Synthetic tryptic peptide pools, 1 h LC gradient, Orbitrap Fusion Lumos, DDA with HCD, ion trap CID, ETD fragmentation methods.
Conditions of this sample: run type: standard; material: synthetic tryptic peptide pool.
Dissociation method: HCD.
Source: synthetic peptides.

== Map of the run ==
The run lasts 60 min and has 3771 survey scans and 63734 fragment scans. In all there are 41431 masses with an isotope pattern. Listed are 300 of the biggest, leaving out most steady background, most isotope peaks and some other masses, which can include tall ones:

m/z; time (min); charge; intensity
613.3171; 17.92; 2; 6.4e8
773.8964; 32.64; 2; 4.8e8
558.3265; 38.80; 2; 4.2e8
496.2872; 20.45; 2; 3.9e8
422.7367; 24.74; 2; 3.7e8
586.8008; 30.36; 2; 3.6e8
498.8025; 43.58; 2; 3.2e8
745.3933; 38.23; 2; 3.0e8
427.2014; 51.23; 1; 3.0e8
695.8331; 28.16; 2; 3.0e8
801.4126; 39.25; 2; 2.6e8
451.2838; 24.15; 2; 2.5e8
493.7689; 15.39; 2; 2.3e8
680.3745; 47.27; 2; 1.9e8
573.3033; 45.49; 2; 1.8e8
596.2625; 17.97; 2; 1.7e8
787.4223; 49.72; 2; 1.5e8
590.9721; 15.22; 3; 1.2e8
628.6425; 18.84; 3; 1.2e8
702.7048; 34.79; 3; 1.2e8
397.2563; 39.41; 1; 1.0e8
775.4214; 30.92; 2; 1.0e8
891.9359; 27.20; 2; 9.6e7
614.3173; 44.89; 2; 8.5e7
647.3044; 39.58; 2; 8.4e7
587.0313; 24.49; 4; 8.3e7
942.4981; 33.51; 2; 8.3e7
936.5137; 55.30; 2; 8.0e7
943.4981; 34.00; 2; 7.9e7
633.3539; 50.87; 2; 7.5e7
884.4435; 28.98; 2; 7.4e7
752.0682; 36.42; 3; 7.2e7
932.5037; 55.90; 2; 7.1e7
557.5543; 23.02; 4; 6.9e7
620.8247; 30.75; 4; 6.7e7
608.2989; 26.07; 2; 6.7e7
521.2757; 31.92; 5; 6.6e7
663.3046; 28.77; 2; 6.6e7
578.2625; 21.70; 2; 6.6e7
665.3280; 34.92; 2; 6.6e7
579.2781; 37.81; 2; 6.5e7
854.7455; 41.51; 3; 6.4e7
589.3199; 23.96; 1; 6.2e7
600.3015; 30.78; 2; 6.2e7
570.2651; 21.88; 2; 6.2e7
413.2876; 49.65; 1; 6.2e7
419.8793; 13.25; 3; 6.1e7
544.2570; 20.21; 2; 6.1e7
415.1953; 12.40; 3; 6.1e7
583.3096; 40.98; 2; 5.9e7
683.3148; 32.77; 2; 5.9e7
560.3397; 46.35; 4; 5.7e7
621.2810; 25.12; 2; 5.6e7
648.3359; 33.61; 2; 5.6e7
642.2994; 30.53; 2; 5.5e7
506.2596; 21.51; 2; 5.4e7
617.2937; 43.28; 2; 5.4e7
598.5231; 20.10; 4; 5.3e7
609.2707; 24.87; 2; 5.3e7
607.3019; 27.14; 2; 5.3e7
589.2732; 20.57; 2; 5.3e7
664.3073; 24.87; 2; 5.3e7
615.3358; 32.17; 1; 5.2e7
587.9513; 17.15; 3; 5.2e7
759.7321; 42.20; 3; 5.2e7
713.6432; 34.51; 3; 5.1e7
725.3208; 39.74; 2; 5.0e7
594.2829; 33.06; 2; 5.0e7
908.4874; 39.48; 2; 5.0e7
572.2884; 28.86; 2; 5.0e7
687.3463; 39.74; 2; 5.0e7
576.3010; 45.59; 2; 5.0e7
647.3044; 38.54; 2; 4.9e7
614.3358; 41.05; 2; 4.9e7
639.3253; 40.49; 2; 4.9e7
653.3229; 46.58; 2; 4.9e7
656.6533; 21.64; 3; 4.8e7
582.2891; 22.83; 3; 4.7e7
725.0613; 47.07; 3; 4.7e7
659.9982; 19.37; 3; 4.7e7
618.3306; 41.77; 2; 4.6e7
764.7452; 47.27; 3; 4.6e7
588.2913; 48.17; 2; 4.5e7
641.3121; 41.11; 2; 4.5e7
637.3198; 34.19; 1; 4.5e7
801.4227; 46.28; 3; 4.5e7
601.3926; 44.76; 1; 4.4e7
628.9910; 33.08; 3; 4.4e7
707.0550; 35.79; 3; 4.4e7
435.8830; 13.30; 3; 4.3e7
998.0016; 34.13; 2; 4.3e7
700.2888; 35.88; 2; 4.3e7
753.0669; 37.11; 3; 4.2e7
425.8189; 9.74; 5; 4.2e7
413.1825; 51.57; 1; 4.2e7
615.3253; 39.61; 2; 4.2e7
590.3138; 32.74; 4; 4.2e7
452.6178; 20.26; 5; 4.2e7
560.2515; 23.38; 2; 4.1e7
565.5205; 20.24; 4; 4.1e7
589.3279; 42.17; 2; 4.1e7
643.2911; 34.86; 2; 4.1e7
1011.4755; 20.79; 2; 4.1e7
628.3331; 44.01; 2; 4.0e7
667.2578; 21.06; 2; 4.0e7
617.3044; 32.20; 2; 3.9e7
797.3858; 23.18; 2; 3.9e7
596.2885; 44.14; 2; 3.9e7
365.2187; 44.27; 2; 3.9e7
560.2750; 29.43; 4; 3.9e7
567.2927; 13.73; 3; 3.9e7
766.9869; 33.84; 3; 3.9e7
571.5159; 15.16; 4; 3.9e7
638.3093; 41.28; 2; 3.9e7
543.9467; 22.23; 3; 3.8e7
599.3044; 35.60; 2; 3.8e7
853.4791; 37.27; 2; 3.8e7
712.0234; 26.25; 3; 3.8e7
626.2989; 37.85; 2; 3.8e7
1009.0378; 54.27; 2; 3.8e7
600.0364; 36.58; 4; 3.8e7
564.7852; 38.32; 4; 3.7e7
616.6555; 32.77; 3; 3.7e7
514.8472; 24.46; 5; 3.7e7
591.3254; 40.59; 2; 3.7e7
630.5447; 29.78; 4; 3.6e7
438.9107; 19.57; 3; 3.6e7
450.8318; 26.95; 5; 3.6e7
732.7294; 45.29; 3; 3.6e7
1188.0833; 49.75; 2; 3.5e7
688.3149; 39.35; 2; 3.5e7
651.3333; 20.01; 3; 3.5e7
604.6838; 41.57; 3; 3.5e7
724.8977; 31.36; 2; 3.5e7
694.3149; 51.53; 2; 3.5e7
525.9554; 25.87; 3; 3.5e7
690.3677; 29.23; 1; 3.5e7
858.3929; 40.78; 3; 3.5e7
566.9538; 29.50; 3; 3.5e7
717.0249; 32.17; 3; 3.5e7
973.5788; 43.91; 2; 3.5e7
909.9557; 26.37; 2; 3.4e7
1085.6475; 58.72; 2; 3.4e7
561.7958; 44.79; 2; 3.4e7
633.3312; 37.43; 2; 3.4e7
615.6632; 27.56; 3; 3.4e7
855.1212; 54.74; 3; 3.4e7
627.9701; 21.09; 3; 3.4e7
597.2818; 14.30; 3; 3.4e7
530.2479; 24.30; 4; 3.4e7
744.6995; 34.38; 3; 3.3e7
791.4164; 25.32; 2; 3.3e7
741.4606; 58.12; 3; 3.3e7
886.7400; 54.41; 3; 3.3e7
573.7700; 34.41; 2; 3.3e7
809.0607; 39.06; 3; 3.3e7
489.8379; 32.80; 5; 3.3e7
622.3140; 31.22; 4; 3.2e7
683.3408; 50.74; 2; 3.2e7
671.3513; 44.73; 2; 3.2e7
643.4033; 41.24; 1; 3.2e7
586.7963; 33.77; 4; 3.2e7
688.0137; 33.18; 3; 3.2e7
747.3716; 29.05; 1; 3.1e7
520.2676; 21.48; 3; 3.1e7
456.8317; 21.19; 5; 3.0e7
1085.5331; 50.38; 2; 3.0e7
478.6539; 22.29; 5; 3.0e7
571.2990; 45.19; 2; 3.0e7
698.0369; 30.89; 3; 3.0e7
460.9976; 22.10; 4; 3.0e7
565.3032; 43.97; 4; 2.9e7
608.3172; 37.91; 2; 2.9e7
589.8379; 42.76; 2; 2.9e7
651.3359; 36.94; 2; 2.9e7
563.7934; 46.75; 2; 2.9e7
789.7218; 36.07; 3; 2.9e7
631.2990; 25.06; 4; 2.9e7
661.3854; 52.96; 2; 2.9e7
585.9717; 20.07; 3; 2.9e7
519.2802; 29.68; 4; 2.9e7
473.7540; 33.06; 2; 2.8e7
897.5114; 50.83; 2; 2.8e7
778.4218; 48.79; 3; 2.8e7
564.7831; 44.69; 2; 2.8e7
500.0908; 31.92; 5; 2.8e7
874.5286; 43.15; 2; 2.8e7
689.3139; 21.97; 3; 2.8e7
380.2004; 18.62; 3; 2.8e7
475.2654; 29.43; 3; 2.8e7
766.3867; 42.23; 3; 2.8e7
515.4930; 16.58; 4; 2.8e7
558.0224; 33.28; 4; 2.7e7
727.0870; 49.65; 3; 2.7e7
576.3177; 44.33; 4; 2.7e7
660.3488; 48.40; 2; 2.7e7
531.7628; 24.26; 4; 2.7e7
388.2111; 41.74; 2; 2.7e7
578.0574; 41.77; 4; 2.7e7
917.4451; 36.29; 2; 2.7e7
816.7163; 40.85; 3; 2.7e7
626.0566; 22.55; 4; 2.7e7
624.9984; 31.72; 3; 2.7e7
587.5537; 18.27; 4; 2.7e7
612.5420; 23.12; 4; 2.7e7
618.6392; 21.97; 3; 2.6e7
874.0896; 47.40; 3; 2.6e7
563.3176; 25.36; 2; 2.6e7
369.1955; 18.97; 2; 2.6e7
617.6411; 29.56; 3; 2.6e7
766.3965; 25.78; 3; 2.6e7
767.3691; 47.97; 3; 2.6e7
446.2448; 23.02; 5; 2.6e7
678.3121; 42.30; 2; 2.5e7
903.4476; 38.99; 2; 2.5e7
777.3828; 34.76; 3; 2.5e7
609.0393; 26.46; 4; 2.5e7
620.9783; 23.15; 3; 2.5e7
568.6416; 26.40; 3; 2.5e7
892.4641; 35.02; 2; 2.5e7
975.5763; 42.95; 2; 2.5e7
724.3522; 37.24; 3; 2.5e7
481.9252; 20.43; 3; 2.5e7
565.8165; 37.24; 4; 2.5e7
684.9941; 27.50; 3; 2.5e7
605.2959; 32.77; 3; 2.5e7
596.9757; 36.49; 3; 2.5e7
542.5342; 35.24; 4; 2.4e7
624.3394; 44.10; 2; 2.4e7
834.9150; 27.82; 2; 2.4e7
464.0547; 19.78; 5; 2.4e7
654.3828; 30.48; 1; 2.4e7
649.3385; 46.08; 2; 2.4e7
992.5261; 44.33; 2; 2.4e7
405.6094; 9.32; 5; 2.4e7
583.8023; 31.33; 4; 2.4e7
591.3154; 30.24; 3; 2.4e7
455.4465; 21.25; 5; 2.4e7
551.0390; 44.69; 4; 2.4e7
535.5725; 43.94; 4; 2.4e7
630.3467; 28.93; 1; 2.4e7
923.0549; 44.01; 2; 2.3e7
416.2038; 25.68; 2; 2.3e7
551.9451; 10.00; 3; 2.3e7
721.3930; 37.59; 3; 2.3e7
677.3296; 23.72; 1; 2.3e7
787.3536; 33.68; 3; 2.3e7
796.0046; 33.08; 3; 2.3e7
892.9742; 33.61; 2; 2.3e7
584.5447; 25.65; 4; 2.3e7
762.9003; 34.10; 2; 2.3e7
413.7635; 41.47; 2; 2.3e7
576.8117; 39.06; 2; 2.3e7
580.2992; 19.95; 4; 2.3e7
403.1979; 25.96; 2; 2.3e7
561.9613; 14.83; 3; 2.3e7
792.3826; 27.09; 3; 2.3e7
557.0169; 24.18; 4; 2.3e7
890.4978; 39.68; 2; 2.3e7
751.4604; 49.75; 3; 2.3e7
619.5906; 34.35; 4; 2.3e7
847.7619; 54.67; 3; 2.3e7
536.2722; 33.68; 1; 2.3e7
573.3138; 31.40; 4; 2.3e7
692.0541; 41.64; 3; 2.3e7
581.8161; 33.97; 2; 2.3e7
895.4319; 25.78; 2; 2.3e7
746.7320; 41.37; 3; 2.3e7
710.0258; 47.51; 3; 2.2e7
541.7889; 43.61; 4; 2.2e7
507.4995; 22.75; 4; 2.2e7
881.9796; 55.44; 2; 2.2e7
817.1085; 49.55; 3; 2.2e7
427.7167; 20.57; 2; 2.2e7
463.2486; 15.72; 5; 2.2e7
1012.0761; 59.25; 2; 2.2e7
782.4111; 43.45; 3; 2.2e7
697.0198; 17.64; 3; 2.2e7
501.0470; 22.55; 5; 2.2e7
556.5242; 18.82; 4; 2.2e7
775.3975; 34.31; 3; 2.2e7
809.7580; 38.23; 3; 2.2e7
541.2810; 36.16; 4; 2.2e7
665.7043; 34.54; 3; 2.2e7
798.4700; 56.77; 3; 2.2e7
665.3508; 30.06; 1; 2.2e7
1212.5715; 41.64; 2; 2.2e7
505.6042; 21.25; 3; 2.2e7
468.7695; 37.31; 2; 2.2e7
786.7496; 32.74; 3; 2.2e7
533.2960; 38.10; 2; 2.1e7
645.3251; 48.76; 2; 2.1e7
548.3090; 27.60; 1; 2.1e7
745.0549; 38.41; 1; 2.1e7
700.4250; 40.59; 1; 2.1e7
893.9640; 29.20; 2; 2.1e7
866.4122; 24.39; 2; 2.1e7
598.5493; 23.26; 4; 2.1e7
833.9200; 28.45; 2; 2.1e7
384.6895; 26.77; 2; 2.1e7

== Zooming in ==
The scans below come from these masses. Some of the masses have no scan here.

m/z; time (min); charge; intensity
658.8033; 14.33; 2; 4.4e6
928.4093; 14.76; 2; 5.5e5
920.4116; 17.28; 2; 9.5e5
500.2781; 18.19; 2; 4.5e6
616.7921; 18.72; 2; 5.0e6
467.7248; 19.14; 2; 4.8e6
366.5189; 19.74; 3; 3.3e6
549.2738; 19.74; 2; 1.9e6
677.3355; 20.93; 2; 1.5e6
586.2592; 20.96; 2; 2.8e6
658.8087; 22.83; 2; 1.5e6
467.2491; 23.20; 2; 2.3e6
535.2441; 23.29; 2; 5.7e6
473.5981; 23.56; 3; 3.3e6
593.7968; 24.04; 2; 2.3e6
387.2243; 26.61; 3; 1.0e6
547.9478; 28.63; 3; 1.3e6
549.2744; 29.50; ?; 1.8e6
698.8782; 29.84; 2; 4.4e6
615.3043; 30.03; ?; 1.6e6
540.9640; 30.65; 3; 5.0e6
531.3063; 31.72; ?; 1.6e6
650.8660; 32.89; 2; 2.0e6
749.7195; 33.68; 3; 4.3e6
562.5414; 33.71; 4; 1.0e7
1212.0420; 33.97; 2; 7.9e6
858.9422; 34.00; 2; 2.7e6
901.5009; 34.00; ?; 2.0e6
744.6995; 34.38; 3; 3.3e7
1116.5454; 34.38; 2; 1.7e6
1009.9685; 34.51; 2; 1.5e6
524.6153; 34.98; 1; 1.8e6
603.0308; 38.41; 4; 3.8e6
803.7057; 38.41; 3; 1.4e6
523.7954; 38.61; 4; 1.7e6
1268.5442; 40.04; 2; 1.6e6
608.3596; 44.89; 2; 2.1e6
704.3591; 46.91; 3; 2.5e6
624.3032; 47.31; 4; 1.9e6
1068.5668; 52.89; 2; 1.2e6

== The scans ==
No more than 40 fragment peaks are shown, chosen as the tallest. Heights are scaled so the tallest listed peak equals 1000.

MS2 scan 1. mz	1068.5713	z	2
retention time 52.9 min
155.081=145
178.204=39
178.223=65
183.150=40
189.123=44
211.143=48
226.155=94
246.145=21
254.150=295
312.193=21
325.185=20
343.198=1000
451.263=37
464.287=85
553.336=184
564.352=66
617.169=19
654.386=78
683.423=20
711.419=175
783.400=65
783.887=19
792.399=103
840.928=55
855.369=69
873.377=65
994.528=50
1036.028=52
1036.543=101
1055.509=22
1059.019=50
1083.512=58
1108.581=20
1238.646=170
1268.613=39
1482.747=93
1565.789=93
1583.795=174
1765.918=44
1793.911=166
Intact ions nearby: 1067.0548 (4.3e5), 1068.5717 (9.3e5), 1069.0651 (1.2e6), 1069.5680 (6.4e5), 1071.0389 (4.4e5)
Match: VTLHLFPGENC[Carbamidomethyl]TLTPLPGVA
Estimated confidence: high
Fragment assignments:
189.123	y2
246.145	y3
343.198	y4
553.336	y6
654.386	y7
451.263	b4
564.352	b5
711.419	b6
994.528	b9
1108.581	b10
1268.613	b11
1482.747	b13
1583.795	b14
792.399	b14++
840.928	b15++
1793.911	b16
325.185	y4-H2O
1565.789	b14-H2O
783.400	b14-H2O++
783.887	b14-NH3++
683.423	a6
1765.918	a16
155.081	PG internal
183.150	PL-CO internal
211.143	PL internal
254.150	PGV internal
312.193	LTP internal
464.287	PLPGV internal

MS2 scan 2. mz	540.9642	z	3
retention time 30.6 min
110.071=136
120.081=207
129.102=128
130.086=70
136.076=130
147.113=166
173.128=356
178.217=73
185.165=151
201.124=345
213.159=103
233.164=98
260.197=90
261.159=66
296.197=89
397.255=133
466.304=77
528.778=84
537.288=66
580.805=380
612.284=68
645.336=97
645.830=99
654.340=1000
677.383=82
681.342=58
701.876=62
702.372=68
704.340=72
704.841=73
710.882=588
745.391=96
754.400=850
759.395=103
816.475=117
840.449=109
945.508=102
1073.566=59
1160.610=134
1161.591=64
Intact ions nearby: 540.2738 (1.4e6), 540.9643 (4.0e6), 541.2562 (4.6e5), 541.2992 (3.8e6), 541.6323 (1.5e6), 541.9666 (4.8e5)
Match: LSIFSQEYQKHIK
Estimated confidence: very high
Fragment assignments:
147.113	y1
260.197	y2
397.255	y3
816.475	y6
945.508	y7
1073.566	y8
537.288	y8++
1160.610	y9
580.805	y9++
654.340	y10++
710.882	y11++
754.400	y12++
201.124	b2
681.342	b11++
129.102	y1-H2O
130.086	y1-NH3
528.778	y8-NH3++
645.336	y10-H2O++
645.830	y10-NH3++
701.876	y11-H2O++
702.372	y11-NH3++
745.391	y12-H2O++
296.197	b3-H2O
173.128	a2
233.164	IF-CO internal
261.159	IF internal
110.071	imm. H
120.081	imm. F
136.076	imm. Y

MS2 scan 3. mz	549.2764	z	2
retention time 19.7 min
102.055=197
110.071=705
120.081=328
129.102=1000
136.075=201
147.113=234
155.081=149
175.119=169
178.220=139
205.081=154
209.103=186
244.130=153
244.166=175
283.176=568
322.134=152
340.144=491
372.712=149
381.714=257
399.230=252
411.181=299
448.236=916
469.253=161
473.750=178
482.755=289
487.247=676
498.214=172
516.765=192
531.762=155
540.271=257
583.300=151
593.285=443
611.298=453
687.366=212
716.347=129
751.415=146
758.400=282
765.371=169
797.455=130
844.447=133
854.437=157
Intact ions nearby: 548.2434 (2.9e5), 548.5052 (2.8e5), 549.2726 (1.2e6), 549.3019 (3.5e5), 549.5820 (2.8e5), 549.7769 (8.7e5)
Match: AMHASLPGKAD
Estimated confidence: very high
Fragment assignments:
205.081	y2
487.247	y5
244.130	y5++
687.366	y7
758.400	y8
448.236	y9++
340.144	b3
411.181	b4
498.214	b5
611.298	b6
765.371	b8
482.755	b10++
322.134	b3-H2O
593.285	b6-H2O
473.750	b10-H2O++
583.300	a6
540.271	p-H2O++
155.081	PG internal
209.103	HA internal
283.176	PGK internal
110.071	imm. H

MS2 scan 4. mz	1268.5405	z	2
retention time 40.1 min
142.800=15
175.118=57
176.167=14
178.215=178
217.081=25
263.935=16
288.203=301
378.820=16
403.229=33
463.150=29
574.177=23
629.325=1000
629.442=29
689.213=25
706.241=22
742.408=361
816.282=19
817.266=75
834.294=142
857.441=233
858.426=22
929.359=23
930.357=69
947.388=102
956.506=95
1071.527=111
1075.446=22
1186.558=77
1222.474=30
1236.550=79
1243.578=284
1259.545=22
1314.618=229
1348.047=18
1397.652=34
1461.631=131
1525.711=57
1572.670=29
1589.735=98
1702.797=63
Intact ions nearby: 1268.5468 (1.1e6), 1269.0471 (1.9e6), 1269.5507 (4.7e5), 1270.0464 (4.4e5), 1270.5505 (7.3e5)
Match: SEMDENQIQM[Oxidation]AGDDVDLPEDLR
Estimated confidence: very high
Fragment assignments:
175.118	y1
288.203	y2
403.229	y3
629.325	y5
742.408	y6
857.441	y7
956.506	y8
1071.527	y9
1186.558	y10
1243.578	y11
1314.618	y12
1589.735	y14
1702.797	y15
217.081	b2
463.150	b4
706.241	b6
834.294	b7
947.388	b8
1075.446	b9
1222.474	b10
1397.652	y13-CH4SO
1525.711	y14-CH4SO
1572.670	y14-NH3
574.177	b5-H2O
689.213	b6-NH3
816.282	b7-H2O
817.266	b7-NH3
929.359	b8-H2O
930.357	b8-NH3
1236.550	p-CH4SO++
1259.545	p-H2O++

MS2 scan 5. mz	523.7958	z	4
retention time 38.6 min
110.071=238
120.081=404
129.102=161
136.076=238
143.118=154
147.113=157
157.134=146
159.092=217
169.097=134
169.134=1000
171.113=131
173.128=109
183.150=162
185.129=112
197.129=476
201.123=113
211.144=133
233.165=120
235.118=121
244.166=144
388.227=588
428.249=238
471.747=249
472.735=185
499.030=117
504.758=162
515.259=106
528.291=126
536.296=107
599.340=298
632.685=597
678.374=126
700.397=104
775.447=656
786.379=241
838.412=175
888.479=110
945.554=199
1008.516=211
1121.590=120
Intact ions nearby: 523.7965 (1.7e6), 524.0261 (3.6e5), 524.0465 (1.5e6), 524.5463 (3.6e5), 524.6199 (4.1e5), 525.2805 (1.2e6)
Match: PVPTSHSGSLALGLPHLPSPK
Estimated confidence: high
Fragment assignments:
147.113	y1
244.166	y2
428.249	y4
775.447	y7
388.227	y7++
945.554	y9
632.685	y19+++
197.129	b2
129.102	y1-H2O
169.134	a2
143.118	LG-CO internal
157.134	LA-CO internal
171.113	LG internal
173.128	SL-CO internal
183.150	LP-CO internal
185.129	LA internal
201.123	SL internal
211.144	LP internal
235.118	PH internal
110.071	imm. H

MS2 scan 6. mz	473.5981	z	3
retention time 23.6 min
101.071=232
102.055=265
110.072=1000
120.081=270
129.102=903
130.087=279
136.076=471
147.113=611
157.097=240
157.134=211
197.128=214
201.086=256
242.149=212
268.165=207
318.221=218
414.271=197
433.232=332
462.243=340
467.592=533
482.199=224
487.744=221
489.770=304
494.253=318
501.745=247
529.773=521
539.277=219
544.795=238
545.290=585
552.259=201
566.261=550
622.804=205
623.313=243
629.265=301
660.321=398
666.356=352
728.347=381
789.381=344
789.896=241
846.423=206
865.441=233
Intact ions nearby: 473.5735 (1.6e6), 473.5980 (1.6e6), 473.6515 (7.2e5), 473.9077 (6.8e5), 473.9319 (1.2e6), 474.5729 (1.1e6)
Match: QAIQIAQHDAPVK
Estimated confidence: high
Fragment assignments:
147.113	y1
414.271	y4
666.356	y6
865.441	y8
433.232	y8++
489.770	y9++
129.102	y1-H2O
130.087	y1-NH3
544.795	y10-H2O++
545.290	y10-NH3++
494.253	b9-H2O++
529.773	b10-H2O++
101.071	a1
467.592	p-H2O+++
197.128	PV internal
242.149	IQ internal
268.165	APV internal
110.072	imm. H

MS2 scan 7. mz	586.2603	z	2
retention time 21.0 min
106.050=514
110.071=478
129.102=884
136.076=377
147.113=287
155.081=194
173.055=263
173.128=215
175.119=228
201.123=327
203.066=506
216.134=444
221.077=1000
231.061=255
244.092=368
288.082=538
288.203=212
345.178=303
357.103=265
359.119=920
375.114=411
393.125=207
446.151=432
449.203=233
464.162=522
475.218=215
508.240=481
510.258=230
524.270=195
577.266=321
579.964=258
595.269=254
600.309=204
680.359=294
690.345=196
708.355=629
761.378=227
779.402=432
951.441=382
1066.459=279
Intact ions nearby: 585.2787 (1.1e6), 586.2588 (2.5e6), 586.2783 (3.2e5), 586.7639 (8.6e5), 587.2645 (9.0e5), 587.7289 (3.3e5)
Match: SKEYSIAGDDS
Estimated confidence: very high
Fragment assignments:
106.050	y1
221.077	y2
393.125	y4
464.162	y5
216.134	b2
345.178	b3
508.240	b4
595.269	b5
708.355	b6
951.441	b9
1066.459	b10
203.066	y2-H2O
375.114	y4-H2O
446.151	y5-H2O
690.345	b6-H2O
761.378	b7-H2O
680.359	a6
173.055	GD internal
173.128	SI-CO internal
201.123	SI internal
231.061	DD internal
244.092	AGD internal
288.082	GDD internal
359.119	AGDD internal
136.076	imm. Y

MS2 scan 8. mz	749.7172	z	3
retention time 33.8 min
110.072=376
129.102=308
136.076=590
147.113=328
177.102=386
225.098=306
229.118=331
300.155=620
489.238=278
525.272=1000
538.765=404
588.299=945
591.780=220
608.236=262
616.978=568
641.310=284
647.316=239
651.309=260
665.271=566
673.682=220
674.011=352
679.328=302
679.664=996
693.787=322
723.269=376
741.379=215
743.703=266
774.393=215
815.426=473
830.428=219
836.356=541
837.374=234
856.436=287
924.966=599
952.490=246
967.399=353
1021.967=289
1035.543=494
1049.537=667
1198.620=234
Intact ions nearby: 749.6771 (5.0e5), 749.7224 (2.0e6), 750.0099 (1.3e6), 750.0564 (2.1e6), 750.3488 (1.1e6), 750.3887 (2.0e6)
Match: LDAVHDITVAYPHNIPQSEK
Estimated confidence: very high
Fragment assignments:
147.113	y1
588.299	y5
815.426	y7
952.490	y8
1049.537	y9
525.272	y9++
856.436	y15++
924.966	y16++
673.682	y18+++
229.118	b2
300.155	b3
651.309	b6
1035.543	b10
1198.620	b11
830.428	b15++
129.102	y1-H2O
110.072	imm. H
136.076	imm. Y
674.011	y18+++ isotope

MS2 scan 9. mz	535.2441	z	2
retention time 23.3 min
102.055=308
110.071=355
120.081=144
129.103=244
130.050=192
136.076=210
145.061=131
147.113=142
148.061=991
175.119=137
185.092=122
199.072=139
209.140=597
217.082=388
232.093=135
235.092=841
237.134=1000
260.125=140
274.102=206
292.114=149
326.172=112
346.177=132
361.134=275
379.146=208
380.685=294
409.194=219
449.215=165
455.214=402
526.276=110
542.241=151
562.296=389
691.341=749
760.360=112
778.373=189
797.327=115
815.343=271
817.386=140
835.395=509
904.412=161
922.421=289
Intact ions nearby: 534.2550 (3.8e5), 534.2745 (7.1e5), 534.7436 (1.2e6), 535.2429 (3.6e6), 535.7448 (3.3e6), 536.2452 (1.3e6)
Match: HVPDLESGSE
Estimated confidence: very high
Fragment assignments:
148.061	y1
235.092	y2
292.114	y3
379.146	y4
237.134	b2
449.215	b4
562.296	b5
691.341	b6
346.177	b6++
778.373	b7
835.395	b8
922.421	b9
130.050	y1-H2O
217.082	y2-H2O
274.102	y3-H2O
361.134	y4-H2O
815.343	y8-H2O
760.360	b7-H2O
380.685	b7-H2O++
817.386	b8-H2O
409.194	b8-H2O++
904.412	b9-H2O
209.140	a2
145.061	SG internal
232.093	SGS internal
326.172	PDL internal
455.214	PDLE internal
542.241	PDLES internal
102.055	imm. E
110.071	imm. H

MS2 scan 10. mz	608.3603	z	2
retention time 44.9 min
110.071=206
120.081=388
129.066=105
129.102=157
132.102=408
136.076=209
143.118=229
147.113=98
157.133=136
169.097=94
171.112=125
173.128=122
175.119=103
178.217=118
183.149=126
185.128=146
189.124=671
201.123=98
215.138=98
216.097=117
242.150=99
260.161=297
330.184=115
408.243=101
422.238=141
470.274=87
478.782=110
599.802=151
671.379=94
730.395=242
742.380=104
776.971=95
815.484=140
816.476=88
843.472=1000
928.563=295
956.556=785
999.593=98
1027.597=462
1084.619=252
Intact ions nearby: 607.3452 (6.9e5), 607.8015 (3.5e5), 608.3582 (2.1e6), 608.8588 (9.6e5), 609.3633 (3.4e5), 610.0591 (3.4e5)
Match: LAERPYIIAGL
Estimated confidence: very high
Fragment assignments:
132.102	y1
189.124	y2
260.161	y3
185.128	b2
470.274	b4
730.395	b6
843.472	b7
422.238	b7++
956.556	b8
478.782	b8++
1027.597	b9
1084.619	b10
171.112	y2-H2O
242.150	y3-H2O
157.133	a2
815.484	a7
928.563	a8
999.593	a9
129.066	AG internal
136.076	imm. Y
816.476	a7 isotope

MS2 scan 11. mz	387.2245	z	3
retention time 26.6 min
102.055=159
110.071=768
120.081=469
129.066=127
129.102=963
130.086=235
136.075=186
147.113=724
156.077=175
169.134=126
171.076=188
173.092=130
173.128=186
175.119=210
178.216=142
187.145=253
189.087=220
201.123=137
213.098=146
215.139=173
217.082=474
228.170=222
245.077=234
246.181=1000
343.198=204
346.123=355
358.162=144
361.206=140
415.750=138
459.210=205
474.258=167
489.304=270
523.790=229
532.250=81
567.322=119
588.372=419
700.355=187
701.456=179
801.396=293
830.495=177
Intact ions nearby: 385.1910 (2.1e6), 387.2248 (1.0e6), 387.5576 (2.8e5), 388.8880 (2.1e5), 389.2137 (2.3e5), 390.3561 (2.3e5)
Match: LTDEIVKDVK
Estimated confidence: very high
Fragment assignments:
147.113	y1
246.181	y2
361.206	y3
489.304	y4
588.372	y5
701.456	y6
830.495	y7
415.750	y7++
523.790	y9++
215.139	b2
459.210	b4
129.102	y1-H2O
130.086	y1-NH3
228.170	y2-H2O
343.198	y3-H2O
187.145	a2
346.123	TDE internal
358.162	DEI internal
102.055	imm. E

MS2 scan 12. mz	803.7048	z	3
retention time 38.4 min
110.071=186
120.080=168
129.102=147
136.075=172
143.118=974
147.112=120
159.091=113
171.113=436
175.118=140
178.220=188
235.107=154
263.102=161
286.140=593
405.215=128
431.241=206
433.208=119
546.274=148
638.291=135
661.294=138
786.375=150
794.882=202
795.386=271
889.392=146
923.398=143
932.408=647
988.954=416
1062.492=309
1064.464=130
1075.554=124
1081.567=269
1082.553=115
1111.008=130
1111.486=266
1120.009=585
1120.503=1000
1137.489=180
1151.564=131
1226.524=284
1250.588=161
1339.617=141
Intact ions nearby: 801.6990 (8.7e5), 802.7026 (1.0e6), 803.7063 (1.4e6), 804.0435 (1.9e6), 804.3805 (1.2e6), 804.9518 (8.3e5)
Match: AVDFLSNEGHIYSTVDDDHFK
Estimated confidence: very high
Fragment assignments:
147.112	y1
431.241	y3
661.294	y5
1226.524	y10
1339.617	y11
988.954	y17++
1062.492	y18++
1120.009	y19++
171.113	b2
286.140	b3
433.208	b4
932.408	b17++
129.102	y1-H2O
1111.008	y19-H2O++
1111.486	y19-NH3++
143.118	a2
405.215	a4
235.107	DF-CO internal
263.102	DF internal
110.071	imm. H
120.080	imm. F
136.075	imm. Y
1120.503	y19++ isotope

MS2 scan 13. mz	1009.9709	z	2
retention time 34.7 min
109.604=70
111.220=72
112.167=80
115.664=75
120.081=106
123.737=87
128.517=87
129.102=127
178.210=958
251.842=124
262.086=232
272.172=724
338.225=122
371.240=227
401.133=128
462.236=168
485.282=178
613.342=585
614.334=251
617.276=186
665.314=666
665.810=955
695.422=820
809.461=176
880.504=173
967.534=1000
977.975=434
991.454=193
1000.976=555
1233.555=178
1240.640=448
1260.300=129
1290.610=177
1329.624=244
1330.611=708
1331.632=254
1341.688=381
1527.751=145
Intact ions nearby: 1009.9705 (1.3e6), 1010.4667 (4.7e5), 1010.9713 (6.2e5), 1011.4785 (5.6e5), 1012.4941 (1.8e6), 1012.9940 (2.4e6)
Match: NM[Oxidation]ETGETC[Carbamidomethyl]ISANPLNVPR
Estimated confidence: very high
Fragment assignments:
272.172	y2
371.240	y3
485.282	y4
695.422	y6
809.461	y7
880.504	y8
967.534	y9
1240.640	y11
1341.688	y12
1527.751	y14
262.086	b2
977.975	p-CH4SO++
1000.976	p-H2O++

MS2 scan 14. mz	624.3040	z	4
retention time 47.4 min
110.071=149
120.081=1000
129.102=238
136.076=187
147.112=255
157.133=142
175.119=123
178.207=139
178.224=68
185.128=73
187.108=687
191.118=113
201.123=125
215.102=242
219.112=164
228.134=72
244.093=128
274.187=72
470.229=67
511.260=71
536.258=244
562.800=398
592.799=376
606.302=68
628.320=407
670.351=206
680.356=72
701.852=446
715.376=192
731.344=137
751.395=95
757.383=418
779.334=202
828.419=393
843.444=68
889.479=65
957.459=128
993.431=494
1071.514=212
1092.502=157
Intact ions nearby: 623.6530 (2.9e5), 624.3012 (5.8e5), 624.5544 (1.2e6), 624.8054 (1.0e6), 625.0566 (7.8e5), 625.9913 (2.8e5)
Match: DVDKWSFDVFALNEASGEHSLK
Estimated confidence: very high
Fragment assignments:
147.112	y1
670.351	y6
757.383	y7
828.419	y8
957.459	y9
1071.514	y10
536.258	y10++
592.799	y11++
628.320	y12++
701.852	y13++
751.395	y14++
215.102	b2
731.344	b6
993.431	b8
1092.502	b9
129.102	y1-H2O
470.229	y9-H2O++
187.108	a2
157.133	AL-CO internal
185.128	AL internal
191.118	FA-CO internal
201.123	SL internal
219.112	FA internal
228.134	LN internal
244.093	NE internal
110.071	imm. H
120.081	imm. F

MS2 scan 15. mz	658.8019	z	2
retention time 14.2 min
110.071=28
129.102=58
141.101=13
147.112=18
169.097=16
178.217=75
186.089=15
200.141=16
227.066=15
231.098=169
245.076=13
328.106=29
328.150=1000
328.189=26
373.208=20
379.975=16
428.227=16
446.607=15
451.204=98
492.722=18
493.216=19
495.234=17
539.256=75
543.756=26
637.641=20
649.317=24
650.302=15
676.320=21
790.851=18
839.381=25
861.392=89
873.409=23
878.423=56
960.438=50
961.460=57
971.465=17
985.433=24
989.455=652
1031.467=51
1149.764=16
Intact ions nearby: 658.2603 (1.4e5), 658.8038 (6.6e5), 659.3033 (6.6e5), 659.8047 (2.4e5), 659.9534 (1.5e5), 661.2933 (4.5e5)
Match: GAGAGHPGAGGAQPPD
Estimated confidence: high
Fragment assignments:
231.098	y2
328.150	y3
186.089	b3
451.204	b6
676.320	b9
861.392	b12
989.455	b13
495.234	b13++
543.756	b14++
985.433	y11-H2O
971.465	b13-H2O
961.460	a13
650.302	p-NH3++
110.071	imm. H

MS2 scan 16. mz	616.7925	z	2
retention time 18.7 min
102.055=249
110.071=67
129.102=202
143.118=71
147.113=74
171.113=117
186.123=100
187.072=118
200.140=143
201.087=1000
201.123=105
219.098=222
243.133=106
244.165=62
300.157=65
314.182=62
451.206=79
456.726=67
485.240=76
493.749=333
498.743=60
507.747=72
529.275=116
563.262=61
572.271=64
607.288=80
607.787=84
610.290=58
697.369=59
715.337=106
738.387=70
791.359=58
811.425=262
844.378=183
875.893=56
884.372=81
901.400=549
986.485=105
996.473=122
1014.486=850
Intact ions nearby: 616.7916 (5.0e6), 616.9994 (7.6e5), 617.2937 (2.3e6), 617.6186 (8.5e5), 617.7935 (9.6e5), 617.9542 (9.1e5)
Match: GKGASQGEEGLEA
Estimated confidence: very high
Fragment assignments:
219.098	y2
186.123	b2
314.182	b4
529.275	b6
715.337	b8
844.378	b9
901.400	b10
451.206	b10++
1014.486	b11
507.747	b11++
572.271	b12++
201.087	y2-H2O
884.372	b10-NH3
996.473	b11-H2O
498.743	b11-H2O++
563.262	b12-H2O++
986.485	a11
607.787	p-H2O++
143.118	GL-CO internal
171.113	GL internal
187.072	GE internal
243.133	LE internal
300.157	EGL internal
102.055	imm. E

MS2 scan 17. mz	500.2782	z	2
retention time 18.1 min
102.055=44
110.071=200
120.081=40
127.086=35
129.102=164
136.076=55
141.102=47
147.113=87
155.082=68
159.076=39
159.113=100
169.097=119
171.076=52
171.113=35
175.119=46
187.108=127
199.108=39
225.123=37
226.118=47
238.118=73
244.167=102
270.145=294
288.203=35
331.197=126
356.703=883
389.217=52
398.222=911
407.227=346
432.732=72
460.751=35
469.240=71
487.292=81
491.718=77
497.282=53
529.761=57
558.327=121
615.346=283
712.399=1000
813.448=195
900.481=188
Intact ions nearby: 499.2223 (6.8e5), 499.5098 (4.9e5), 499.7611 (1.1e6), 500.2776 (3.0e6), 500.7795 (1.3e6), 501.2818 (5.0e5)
Match: VSTPGAGVSPK
Estimated confidence: very high
Fragment assignments:
147.113	y1
244.167	y2
331.197	y3
487.292	y5
558.327	y6
615.346	y7
712.399	y8
356.703	y8++
813.448	y9
407.227	y9++
900.481	y10
187.108	b2
129.102	y1-H2O
398.222	y9-H2O++
169.097	b2-H2O
270.145	b3-H2O
159.113	a2
127.086	PG-CO internal
155.082	PG internal
171.113	TP-CO internal
199.108	TP internal
226.118	PGA internal
469.240	PGAGVS internal

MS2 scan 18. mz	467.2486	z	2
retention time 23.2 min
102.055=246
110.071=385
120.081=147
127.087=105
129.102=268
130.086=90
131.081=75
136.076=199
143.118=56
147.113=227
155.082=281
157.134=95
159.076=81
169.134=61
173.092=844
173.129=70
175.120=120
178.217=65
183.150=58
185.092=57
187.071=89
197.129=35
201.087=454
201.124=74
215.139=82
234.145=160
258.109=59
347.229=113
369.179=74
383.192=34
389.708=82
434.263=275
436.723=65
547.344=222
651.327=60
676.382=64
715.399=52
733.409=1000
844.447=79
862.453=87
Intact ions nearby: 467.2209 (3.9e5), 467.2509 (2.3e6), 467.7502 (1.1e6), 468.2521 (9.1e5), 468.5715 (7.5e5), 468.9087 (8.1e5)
Match: AEGEISLSK
Estimated confidence: very high
Fragment assignments:
147.113	y1
234.145	y2
347.229	y3
434.263	y4
547.344	y5
676.382	y6
733.409	y7
862.453	y8
201.087	b2
258.109	b3
129.102	y1-H2O
130.086	y1-NH3
715.399	y7-H2O
844.447	y8-H2O
173.092	a2
159.076	EG-CO internal
173.129	IS-CO internal
187.071	EG internal
201.124	IS internal
102.055	imm. E

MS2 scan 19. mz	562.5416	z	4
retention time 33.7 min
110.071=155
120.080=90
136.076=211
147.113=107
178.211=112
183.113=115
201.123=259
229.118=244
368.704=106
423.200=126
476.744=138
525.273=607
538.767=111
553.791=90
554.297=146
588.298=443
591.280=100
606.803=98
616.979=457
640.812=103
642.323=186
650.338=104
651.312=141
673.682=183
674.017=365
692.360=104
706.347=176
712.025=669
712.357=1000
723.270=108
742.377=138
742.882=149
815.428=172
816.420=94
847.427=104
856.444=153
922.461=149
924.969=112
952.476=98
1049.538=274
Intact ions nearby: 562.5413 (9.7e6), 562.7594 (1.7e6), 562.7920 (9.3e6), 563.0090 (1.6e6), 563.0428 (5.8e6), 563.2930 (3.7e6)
The same neutral mass as scan 8, in a different charge state and at about the same time. Recurring here: scan 8's y5, y7, y8, y9, y9++, y15++, y16++ and y18+++.
Match: LDAVHDITVAYPHNIPQSEK
Estimated confidence: very high
Fragment assignments:
147.113	y1
588.298	y5
815.428	y7
952.476	y8
476.744	y8++
1049.538	y9
525.273	y9++
606.803	y10++
642.323	y11++
742.377	y13++
856.444	y15++
924.969	y16++
616.979	y16+++
673.682	y18+++
712.025	y19+++
229.118	b2
651.312	b6
847.427	b8-H2O
201.123	a2
423.200	DAVH internal
110.071	imm. H
136.076	imm. Y
674.017	y18+++ isotope
712.357	y19+++ isotope
742.882	y13++ isotope
816.420	y7 isotope

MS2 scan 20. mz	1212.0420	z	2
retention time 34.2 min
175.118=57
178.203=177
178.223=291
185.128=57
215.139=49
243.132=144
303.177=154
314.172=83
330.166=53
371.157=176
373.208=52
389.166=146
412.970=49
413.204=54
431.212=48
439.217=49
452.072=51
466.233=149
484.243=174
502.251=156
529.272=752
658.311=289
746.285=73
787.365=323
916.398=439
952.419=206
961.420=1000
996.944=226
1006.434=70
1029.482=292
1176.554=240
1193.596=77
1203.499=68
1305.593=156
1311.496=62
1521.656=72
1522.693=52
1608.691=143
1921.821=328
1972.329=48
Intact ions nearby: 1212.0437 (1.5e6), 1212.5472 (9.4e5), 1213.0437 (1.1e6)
Match: LESTARPSESSEEFLEEEPEQ
Estimated confidence: low
Other contenders: LESTAPRSESSEEFLEEEPEQ - very low
The peaks leave doubt about the order of one residue pair.
Fragment assignments (best match):
996.944	y17++
243.132	b2
330.166	b3
431.212	b4
502.251	b5
1921.821	b17
961.420	b17++
413.204	b4-H2O
484.243	b5-H2O
952.419	b17-H2O++
215.139	a2
1203.499	p-NH3++
389.166	ESTA internal

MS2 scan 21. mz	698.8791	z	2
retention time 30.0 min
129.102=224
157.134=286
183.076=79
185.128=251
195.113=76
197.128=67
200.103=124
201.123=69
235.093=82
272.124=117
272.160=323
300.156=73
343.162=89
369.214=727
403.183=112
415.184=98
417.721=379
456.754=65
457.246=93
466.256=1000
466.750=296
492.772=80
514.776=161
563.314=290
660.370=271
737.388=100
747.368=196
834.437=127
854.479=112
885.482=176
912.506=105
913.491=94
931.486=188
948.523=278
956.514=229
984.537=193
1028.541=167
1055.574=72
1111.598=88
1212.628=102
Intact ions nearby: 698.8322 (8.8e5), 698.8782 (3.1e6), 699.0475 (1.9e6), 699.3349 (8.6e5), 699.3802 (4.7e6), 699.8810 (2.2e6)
Match: ALDDKPPPPPPPVG
Estimated confidence: very high
Fragment assignments:
272.160	y3
369.214	y4
563.314	y6
660.370	y7
854.479	y9
1212.628	y12
185.128	b2
300.156	b3
415.184	b4
737.388	b7
834.437	b8
417.721	b8++
931.486	b9
1028.541	b10
514.776	b10++
457.246	b9-H2O++
157.134	a2
195.113	PP internal
197.128	PV internal

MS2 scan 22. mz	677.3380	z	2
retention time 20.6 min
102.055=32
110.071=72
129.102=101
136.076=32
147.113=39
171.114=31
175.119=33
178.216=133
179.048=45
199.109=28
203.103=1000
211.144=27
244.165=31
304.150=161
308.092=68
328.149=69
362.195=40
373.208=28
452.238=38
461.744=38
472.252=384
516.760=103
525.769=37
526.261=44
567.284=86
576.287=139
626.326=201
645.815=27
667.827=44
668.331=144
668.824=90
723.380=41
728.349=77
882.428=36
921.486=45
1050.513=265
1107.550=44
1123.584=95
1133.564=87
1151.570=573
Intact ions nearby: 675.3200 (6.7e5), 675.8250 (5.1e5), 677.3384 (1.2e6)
Match: LRSDPGPPTETPS
Estimated confidence: very high
Fragment assignments:
203.103	y2
304.150	y3
728.349	y7
882.428	y9
472.252	b4
626.326	b6
723.380	b7
362.195	b7++
921.486	b9
1050.513	b10
525.769	b10++
1151.570	b11
576.287	b11++
452.238	b9-H2O++
516.760	b10-H2O++
1133.564	b11-H2O
567.284	b11-H2O++
1123.584	a11
668.331	p-H2O++
668.824	p-NH3++
171.114	PT-CO internal
199.109	PT internal
328.149	PTE internal
102.055	imm. E

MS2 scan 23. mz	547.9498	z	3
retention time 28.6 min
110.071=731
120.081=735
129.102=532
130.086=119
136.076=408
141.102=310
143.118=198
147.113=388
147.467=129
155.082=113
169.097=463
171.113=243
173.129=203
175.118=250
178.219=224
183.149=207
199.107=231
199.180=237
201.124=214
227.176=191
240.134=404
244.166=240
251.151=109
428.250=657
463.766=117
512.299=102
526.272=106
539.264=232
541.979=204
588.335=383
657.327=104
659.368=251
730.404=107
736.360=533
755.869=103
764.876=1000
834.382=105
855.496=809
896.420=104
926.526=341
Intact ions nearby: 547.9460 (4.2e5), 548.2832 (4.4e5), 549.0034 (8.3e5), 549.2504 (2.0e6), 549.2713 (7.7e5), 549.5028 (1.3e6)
Match: IGPGSHSEFAASIGSPK
Estimated confidence: high
Fragment assignments:
147.113	y1
244.166	y2
251.151	y5++
588.335	y6
659.368	y7
730.404	y8
736.360	y15++
764.876	y16++
171.113	b2
129.102	y1-H2O
130.086	y1-NH3
755.869	y16-H2O++
143.118	a2
155.082	GP internal
173.129	SI-CO internal
201.124	SI internal
110.071	imm. H
120.081	imm. F

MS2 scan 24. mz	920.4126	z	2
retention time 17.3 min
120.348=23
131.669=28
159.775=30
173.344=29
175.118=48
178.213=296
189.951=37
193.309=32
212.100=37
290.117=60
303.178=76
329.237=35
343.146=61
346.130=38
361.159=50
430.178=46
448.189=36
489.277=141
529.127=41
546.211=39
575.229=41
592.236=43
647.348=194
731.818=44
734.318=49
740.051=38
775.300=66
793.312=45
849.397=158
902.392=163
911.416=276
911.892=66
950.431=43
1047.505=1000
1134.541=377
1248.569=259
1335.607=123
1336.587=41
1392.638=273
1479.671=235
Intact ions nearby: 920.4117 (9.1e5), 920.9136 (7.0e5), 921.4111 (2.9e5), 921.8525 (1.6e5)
Match: MGTASGSNSPTSDSASVQR
Estimated confidence: very high
Fragment assignments:
175.118	y1
303.178	y2
489.277	y4
647.348	y6
849.397	y8
1047.505	y10
1134.541	y11
1248.569	y12
1335.607	y13
1392.638	y14
1479.671	y15
290.117	b3
361.159	b4
448.189	b5
592.236	b7
793.312	b9
731.818	y15-NH3++
343.146	b4-H2O
430.178	b5-H2O
775.300	b9-H2O
911.416	p-H2O++
911.892	p-NH3++
346.130	SGSN internal

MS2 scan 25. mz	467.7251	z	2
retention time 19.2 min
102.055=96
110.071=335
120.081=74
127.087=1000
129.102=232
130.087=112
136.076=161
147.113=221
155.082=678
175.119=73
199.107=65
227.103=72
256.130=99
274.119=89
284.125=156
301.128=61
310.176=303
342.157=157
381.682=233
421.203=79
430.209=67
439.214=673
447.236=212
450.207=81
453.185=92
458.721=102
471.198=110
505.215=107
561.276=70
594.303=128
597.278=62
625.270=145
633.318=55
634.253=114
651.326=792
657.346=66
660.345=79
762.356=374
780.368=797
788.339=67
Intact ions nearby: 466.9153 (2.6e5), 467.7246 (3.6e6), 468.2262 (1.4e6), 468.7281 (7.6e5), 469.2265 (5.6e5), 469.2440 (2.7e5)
Match: GPEGFHYK
Estimated confidence: very high
Fragment assignments:
147.113	y1
310.176	y2
447.236	y3
594.303	y4
651.326	y5
780.368	y6
439.214	y7++
155.082	b2
284.125	b3
625.270	b6
788.339	b7
129.102	y1-H2O
130.087	y1-NH3
430.209	y3-NH3
762.356	y6-H2O
381.682	y6-H2O++
127.087	a2
256.130	a3
597.278	a6
458.721	p-H2O++
199.107	PE-CO internal
227.103	PE internal
301.128	HY internal
342.157	GFH internal
471.198	EGFH internal
505.215	GFHY internal
102.055	imm. E
110.071	imm. H
120.081	imm. F
136.076	imm. Y

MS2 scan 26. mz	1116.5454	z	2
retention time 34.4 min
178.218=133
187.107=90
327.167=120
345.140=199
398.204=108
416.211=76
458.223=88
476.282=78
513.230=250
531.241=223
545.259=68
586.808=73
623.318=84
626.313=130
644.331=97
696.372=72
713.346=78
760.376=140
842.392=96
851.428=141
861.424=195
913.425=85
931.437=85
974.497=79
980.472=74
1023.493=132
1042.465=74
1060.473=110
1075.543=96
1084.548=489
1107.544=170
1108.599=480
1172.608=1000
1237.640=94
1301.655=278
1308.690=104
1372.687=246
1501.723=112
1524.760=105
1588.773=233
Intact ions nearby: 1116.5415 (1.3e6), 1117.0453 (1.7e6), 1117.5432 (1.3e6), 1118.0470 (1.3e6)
Match: SVSAADLSEAEPTLTHM[Oxidation]SITR
Estimated confidence: very high
Fragment assignments:
476.282	y4
623.318	y5
760.376	y6
861.424	y7
1172.608	y10
586.808	y10++
1301.655	y11
1372.687	y12
1501.723	y13
1588.773	y14
851.428	y15++
1023.493	y19++
187.107	b2
416.211	b5
531.241	b6
644.331	b7
931.437	b10
1060.473	b11
696.372	y6-CH4SO
1108.599	y10-CH4SO
1237.640	y11-CH4SO
1308.690	y12-CH4SO
1524.760	y14-CH4SO
327.167	b4-H2O
398.204	b5-H2O
513.230	b6-H2O
626.313	b7-H2O
713.346	b8-H2O
842.392	b9-H2O
913.425	b10-H2O
1042.465	b11-H2O
1084.548	p-CH4SO++
1107.544	p-H2O++
345.140	SAAD internal

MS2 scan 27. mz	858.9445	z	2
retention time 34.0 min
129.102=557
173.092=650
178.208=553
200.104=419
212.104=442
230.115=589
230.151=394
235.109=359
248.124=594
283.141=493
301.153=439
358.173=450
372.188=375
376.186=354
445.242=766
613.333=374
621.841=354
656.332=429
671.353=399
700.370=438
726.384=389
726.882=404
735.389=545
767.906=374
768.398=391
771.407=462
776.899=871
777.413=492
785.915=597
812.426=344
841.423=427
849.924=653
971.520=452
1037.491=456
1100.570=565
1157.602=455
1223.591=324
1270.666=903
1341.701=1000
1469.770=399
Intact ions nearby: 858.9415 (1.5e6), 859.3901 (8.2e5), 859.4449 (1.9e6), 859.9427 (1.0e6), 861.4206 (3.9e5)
Match: TKNTPASASLEGLAQTAG
Estimated confidence: very high
Fragment assignments:
248.124	y3
376.186	y4
230.151	b2
445.242	b4
613.333	b6
700.370	b7
771.407	b8
971.520	b10
1100.570	b11
1157.602	b12
1270.666	b13
1341.701	b14
671.353	b14++
1469.770	b15
735.389	b15++
785.915	b16++
230.115	y3-H2O
358.173	y4-H2O
841.423	b9-NH3
726.384	b15-H2O++
726.882	b15-NH3++
776.899	b16-H2O++
777.413	b16-NH3++
812.426	b17-H2O++
849.924	p-H2O++
173.092	TA internal
200.104	AQ internal
283.141	AQT-H2O internal
301.153	AQT internal
372.188	AQTA internal

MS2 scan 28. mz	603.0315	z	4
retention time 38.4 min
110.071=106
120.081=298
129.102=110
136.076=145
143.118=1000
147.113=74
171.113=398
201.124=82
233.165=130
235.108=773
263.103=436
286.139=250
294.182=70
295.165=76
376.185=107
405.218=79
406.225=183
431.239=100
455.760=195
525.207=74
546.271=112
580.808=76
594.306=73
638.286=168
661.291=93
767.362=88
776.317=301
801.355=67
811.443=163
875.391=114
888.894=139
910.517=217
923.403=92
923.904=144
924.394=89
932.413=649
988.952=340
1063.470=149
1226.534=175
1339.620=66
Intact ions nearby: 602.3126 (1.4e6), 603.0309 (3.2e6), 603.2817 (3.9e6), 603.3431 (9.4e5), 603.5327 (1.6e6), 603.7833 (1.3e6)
Same neutral mass as scan 12, at another charge and at about the same time. The peaks in common include that scan's b3, b17++, y1, y3, y5, y10, y11 and y17++.
Match: AVDFLSNEGHIYSTVDDDHFK
Estimated confidence: very high
Fragment assignments:
147.113	y1
294.182	y2
431.239	y3
661.291	y5
776.317	y6
875.391	y7
1063.470	y9
1226.534	y10
1339.620	y11
767.362	y13++
888.894	y15++
988.952	y17++
171.113	b2
286.139	b3
932.413	b17++
129.102	y1-H2O
923.904	b17-NH3++
143.118	a2
201.124	LS internal
235.108	DF-CO internal
263.103	DF internal
376.185	DFL internal
110.071	imm. H
120.081	imm. F
136.076	imm. Y
924.394	b17-NH3++ isotope

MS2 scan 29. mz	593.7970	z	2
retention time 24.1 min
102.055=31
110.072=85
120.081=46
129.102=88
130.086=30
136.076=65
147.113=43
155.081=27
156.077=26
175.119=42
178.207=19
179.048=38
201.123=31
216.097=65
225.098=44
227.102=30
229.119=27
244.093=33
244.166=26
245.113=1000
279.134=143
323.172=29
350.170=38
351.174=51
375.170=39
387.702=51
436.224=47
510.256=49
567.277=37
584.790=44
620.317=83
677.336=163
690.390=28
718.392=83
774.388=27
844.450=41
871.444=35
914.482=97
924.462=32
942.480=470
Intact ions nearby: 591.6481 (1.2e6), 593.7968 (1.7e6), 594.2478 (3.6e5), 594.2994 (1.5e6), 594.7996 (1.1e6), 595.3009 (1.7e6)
Match: SHPQGLGPPAPE
Estimated confidence: very high
Fragment assignments:
245.113	y2
510.256	y5
567.277	y6
225.098	b2
620.317	b6
677.336	b7
774.388	b8
387.702	b8++
871.444	b9
436.224	b9++
942.480	b10
227.102	y2-H2O
924.462	b10-H2O
914.482	a10
584.790	p-H2O++
155.081	GP internal
323.172	GPPA internal
102.055	imm. E
110.072	imm. H

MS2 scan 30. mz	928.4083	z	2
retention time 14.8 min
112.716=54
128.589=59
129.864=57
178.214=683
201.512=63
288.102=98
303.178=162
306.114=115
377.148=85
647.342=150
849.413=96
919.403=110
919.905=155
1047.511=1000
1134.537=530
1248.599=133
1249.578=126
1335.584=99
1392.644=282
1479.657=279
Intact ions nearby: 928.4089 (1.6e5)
Against scan 24, the neutral mass is about 15.99 Da heavier. Shared peaks include scan 24's y2, y6, y8, y10, y11, y13, y14 and y15. Moved by the same mass: scan 24's b3 to 306.114, b4 to 377.148.
Match: M[Oxidation]GTASGSNSPTSDSASVQR
Estimated confidence: very high
Fragment assignments:
303.178	y2
647.342	y6
849.413	y8
1047.511	y10
1134.537	y11
1248.599	y12
1335.584	y13
1392.644	y14
1479.657	y15
306.114	b3
377.148	b4
288.102	b3-H2O
919.403	p-H2O++
919.905	p-NH3++

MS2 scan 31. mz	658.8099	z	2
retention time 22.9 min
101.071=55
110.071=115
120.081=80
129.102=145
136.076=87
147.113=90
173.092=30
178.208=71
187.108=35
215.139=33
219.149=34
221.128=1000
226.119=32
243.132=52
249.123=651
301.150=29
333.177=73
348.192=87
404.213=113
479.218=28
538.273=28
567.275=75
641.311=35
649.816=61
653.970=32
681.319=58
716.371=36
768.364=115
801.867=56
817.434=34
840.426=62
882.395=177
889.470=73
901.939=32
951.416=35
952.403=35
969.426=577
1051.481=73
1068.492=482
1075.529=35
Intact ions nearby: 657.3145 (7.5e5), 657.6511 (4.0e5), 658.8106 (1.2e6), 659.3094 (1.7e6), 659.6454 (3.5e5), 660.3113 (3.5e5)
Match: TFVSNSNYAADK
Estimated confidence: very high
Fragment assignments:
147.113	y1
333.177	y3
404.213	y4
567.275	y5
681.319	y6
882.395	y8
969.426	y9
1068.492	y10
249.123	b2
348.192	b3
129.102	y1-H2O
951.416	y9-H2O
952.403	y9-NH3
221.128	a2
187.108	VS internal
301.150	VSN internal
120.081	imm. F
136.076	imm. Y

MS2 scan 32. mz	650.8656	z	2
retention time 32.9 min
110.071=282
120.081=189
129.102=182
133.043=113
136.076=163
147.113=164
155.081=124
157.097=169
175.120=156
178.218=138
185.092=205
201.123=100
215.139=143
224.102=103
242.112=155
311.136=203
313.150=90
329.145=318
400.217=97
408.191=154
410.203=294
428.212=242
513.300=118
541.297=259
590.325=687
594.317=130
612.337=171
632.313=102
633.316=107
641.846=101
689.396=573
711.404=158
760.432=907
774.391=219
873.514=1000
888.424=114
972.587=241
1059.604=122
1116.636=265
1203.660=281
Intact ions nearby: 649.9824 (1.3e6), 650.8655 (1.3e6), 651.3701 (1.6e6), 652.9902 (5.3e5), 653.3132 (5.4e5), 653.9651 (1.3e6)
Match: PSGSVLAVGTVTGR
Estimated confidence: very high
Fragment assignments:
175.120	y1
590.325	y6
689.396	y7
760.432	y8
873.514	y9
972.587	y10
1059.604	y11
1116.636	y12
1203.660	y13
185.092	b2
242.112	b3
329.145	b4
428.212	b5
541.297	b6
612.337	b7
711.404	b8
224.102	b3-H2O
311.136	b4-H2O
410.203	b5-H2O
594.317	b7-H2O
157.097	a2
400.217	a5
513.300	a6
201.123	TV internal

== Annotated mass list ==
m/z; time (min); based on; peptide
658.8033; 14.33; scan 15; GAGAGHPGAGGAQPPD
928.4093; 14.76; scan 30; M[Oxidation]GTASGSNSPTSDSASVQR
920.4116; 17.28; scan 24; MGTASGSNSPTSDSASVQR
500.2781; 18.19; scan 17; VSTPGAGVSPK
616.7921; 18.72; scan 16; GKGASQGEEGLEA
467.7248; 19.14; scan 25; GPEGFHYK
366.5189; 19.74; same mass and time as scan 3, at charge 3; AMHASLPGKAD
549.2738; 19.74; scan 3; AMHASLPGKAD
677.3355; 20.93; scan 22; LRSDPGPPTETPS
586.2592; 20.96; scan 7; SKEYSIAGDDS
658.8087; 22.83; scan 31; TFVSNSNYAADK
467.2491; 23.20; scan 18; AEGEISLSK
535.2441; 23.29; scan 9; HVPDLESGSE
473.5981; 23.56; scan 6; QAIQIAQHDAPVK
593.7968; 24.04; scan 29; SHPQGLGPPAPE
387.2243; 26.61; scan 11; LTDEIVKDVK
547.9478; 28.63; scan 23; IGPGSHSEFAASIGSPK
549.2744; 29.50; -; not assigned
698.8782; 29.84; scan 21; ALDDKPPPPPPPVG
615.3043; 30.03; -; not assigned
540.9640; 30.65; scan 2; LSIFSQEYQKHIK
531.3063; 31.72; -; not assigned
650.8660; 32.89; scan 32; PSGSVLAVGTVTGR
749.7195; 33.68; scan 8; LDAVHDITVAYPHNIPQSEK
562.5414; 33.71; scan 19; LDAVHDITVAYPHNIPQSEK
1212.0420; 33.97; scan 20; LESTARPSESSEEFLEEEPEQ (only a guess)
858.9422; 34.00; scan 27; TKNTPASASLEGLAQTAG
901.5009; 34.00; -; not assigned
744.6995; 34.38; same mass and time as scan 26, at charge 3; SVSAADLSEAEPTLTHM[Oxidation]SITR
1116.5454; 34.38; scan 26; SVSAADLSEAEPTLTHM[Oxidation]SITR
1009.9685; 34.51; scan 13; NM[Oxidation]ETGETC[Carbamidomethyl]ISANPLNVPR
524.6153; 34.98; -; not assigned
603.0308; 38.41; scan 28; AVDFLSNEGHIYSTVDDDHFK
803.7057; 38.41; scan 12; AVDFLSNEGHIYSTVDDDHFK
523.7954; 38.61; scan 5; PVPTSHSGSLALGLPHLPSPK
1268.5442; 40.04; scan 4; SEMDENQIQM[Oxidation]AGDDVDLPEDLR
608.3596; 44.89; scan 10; LAERPYIIAGL
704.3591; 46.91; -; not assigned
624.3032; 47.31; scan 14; DVDKWSFDVFALNEASGEHSLK
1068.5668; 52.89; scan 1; VTLHLFPGENC[Carbamidomethyl]TLTPLPGVA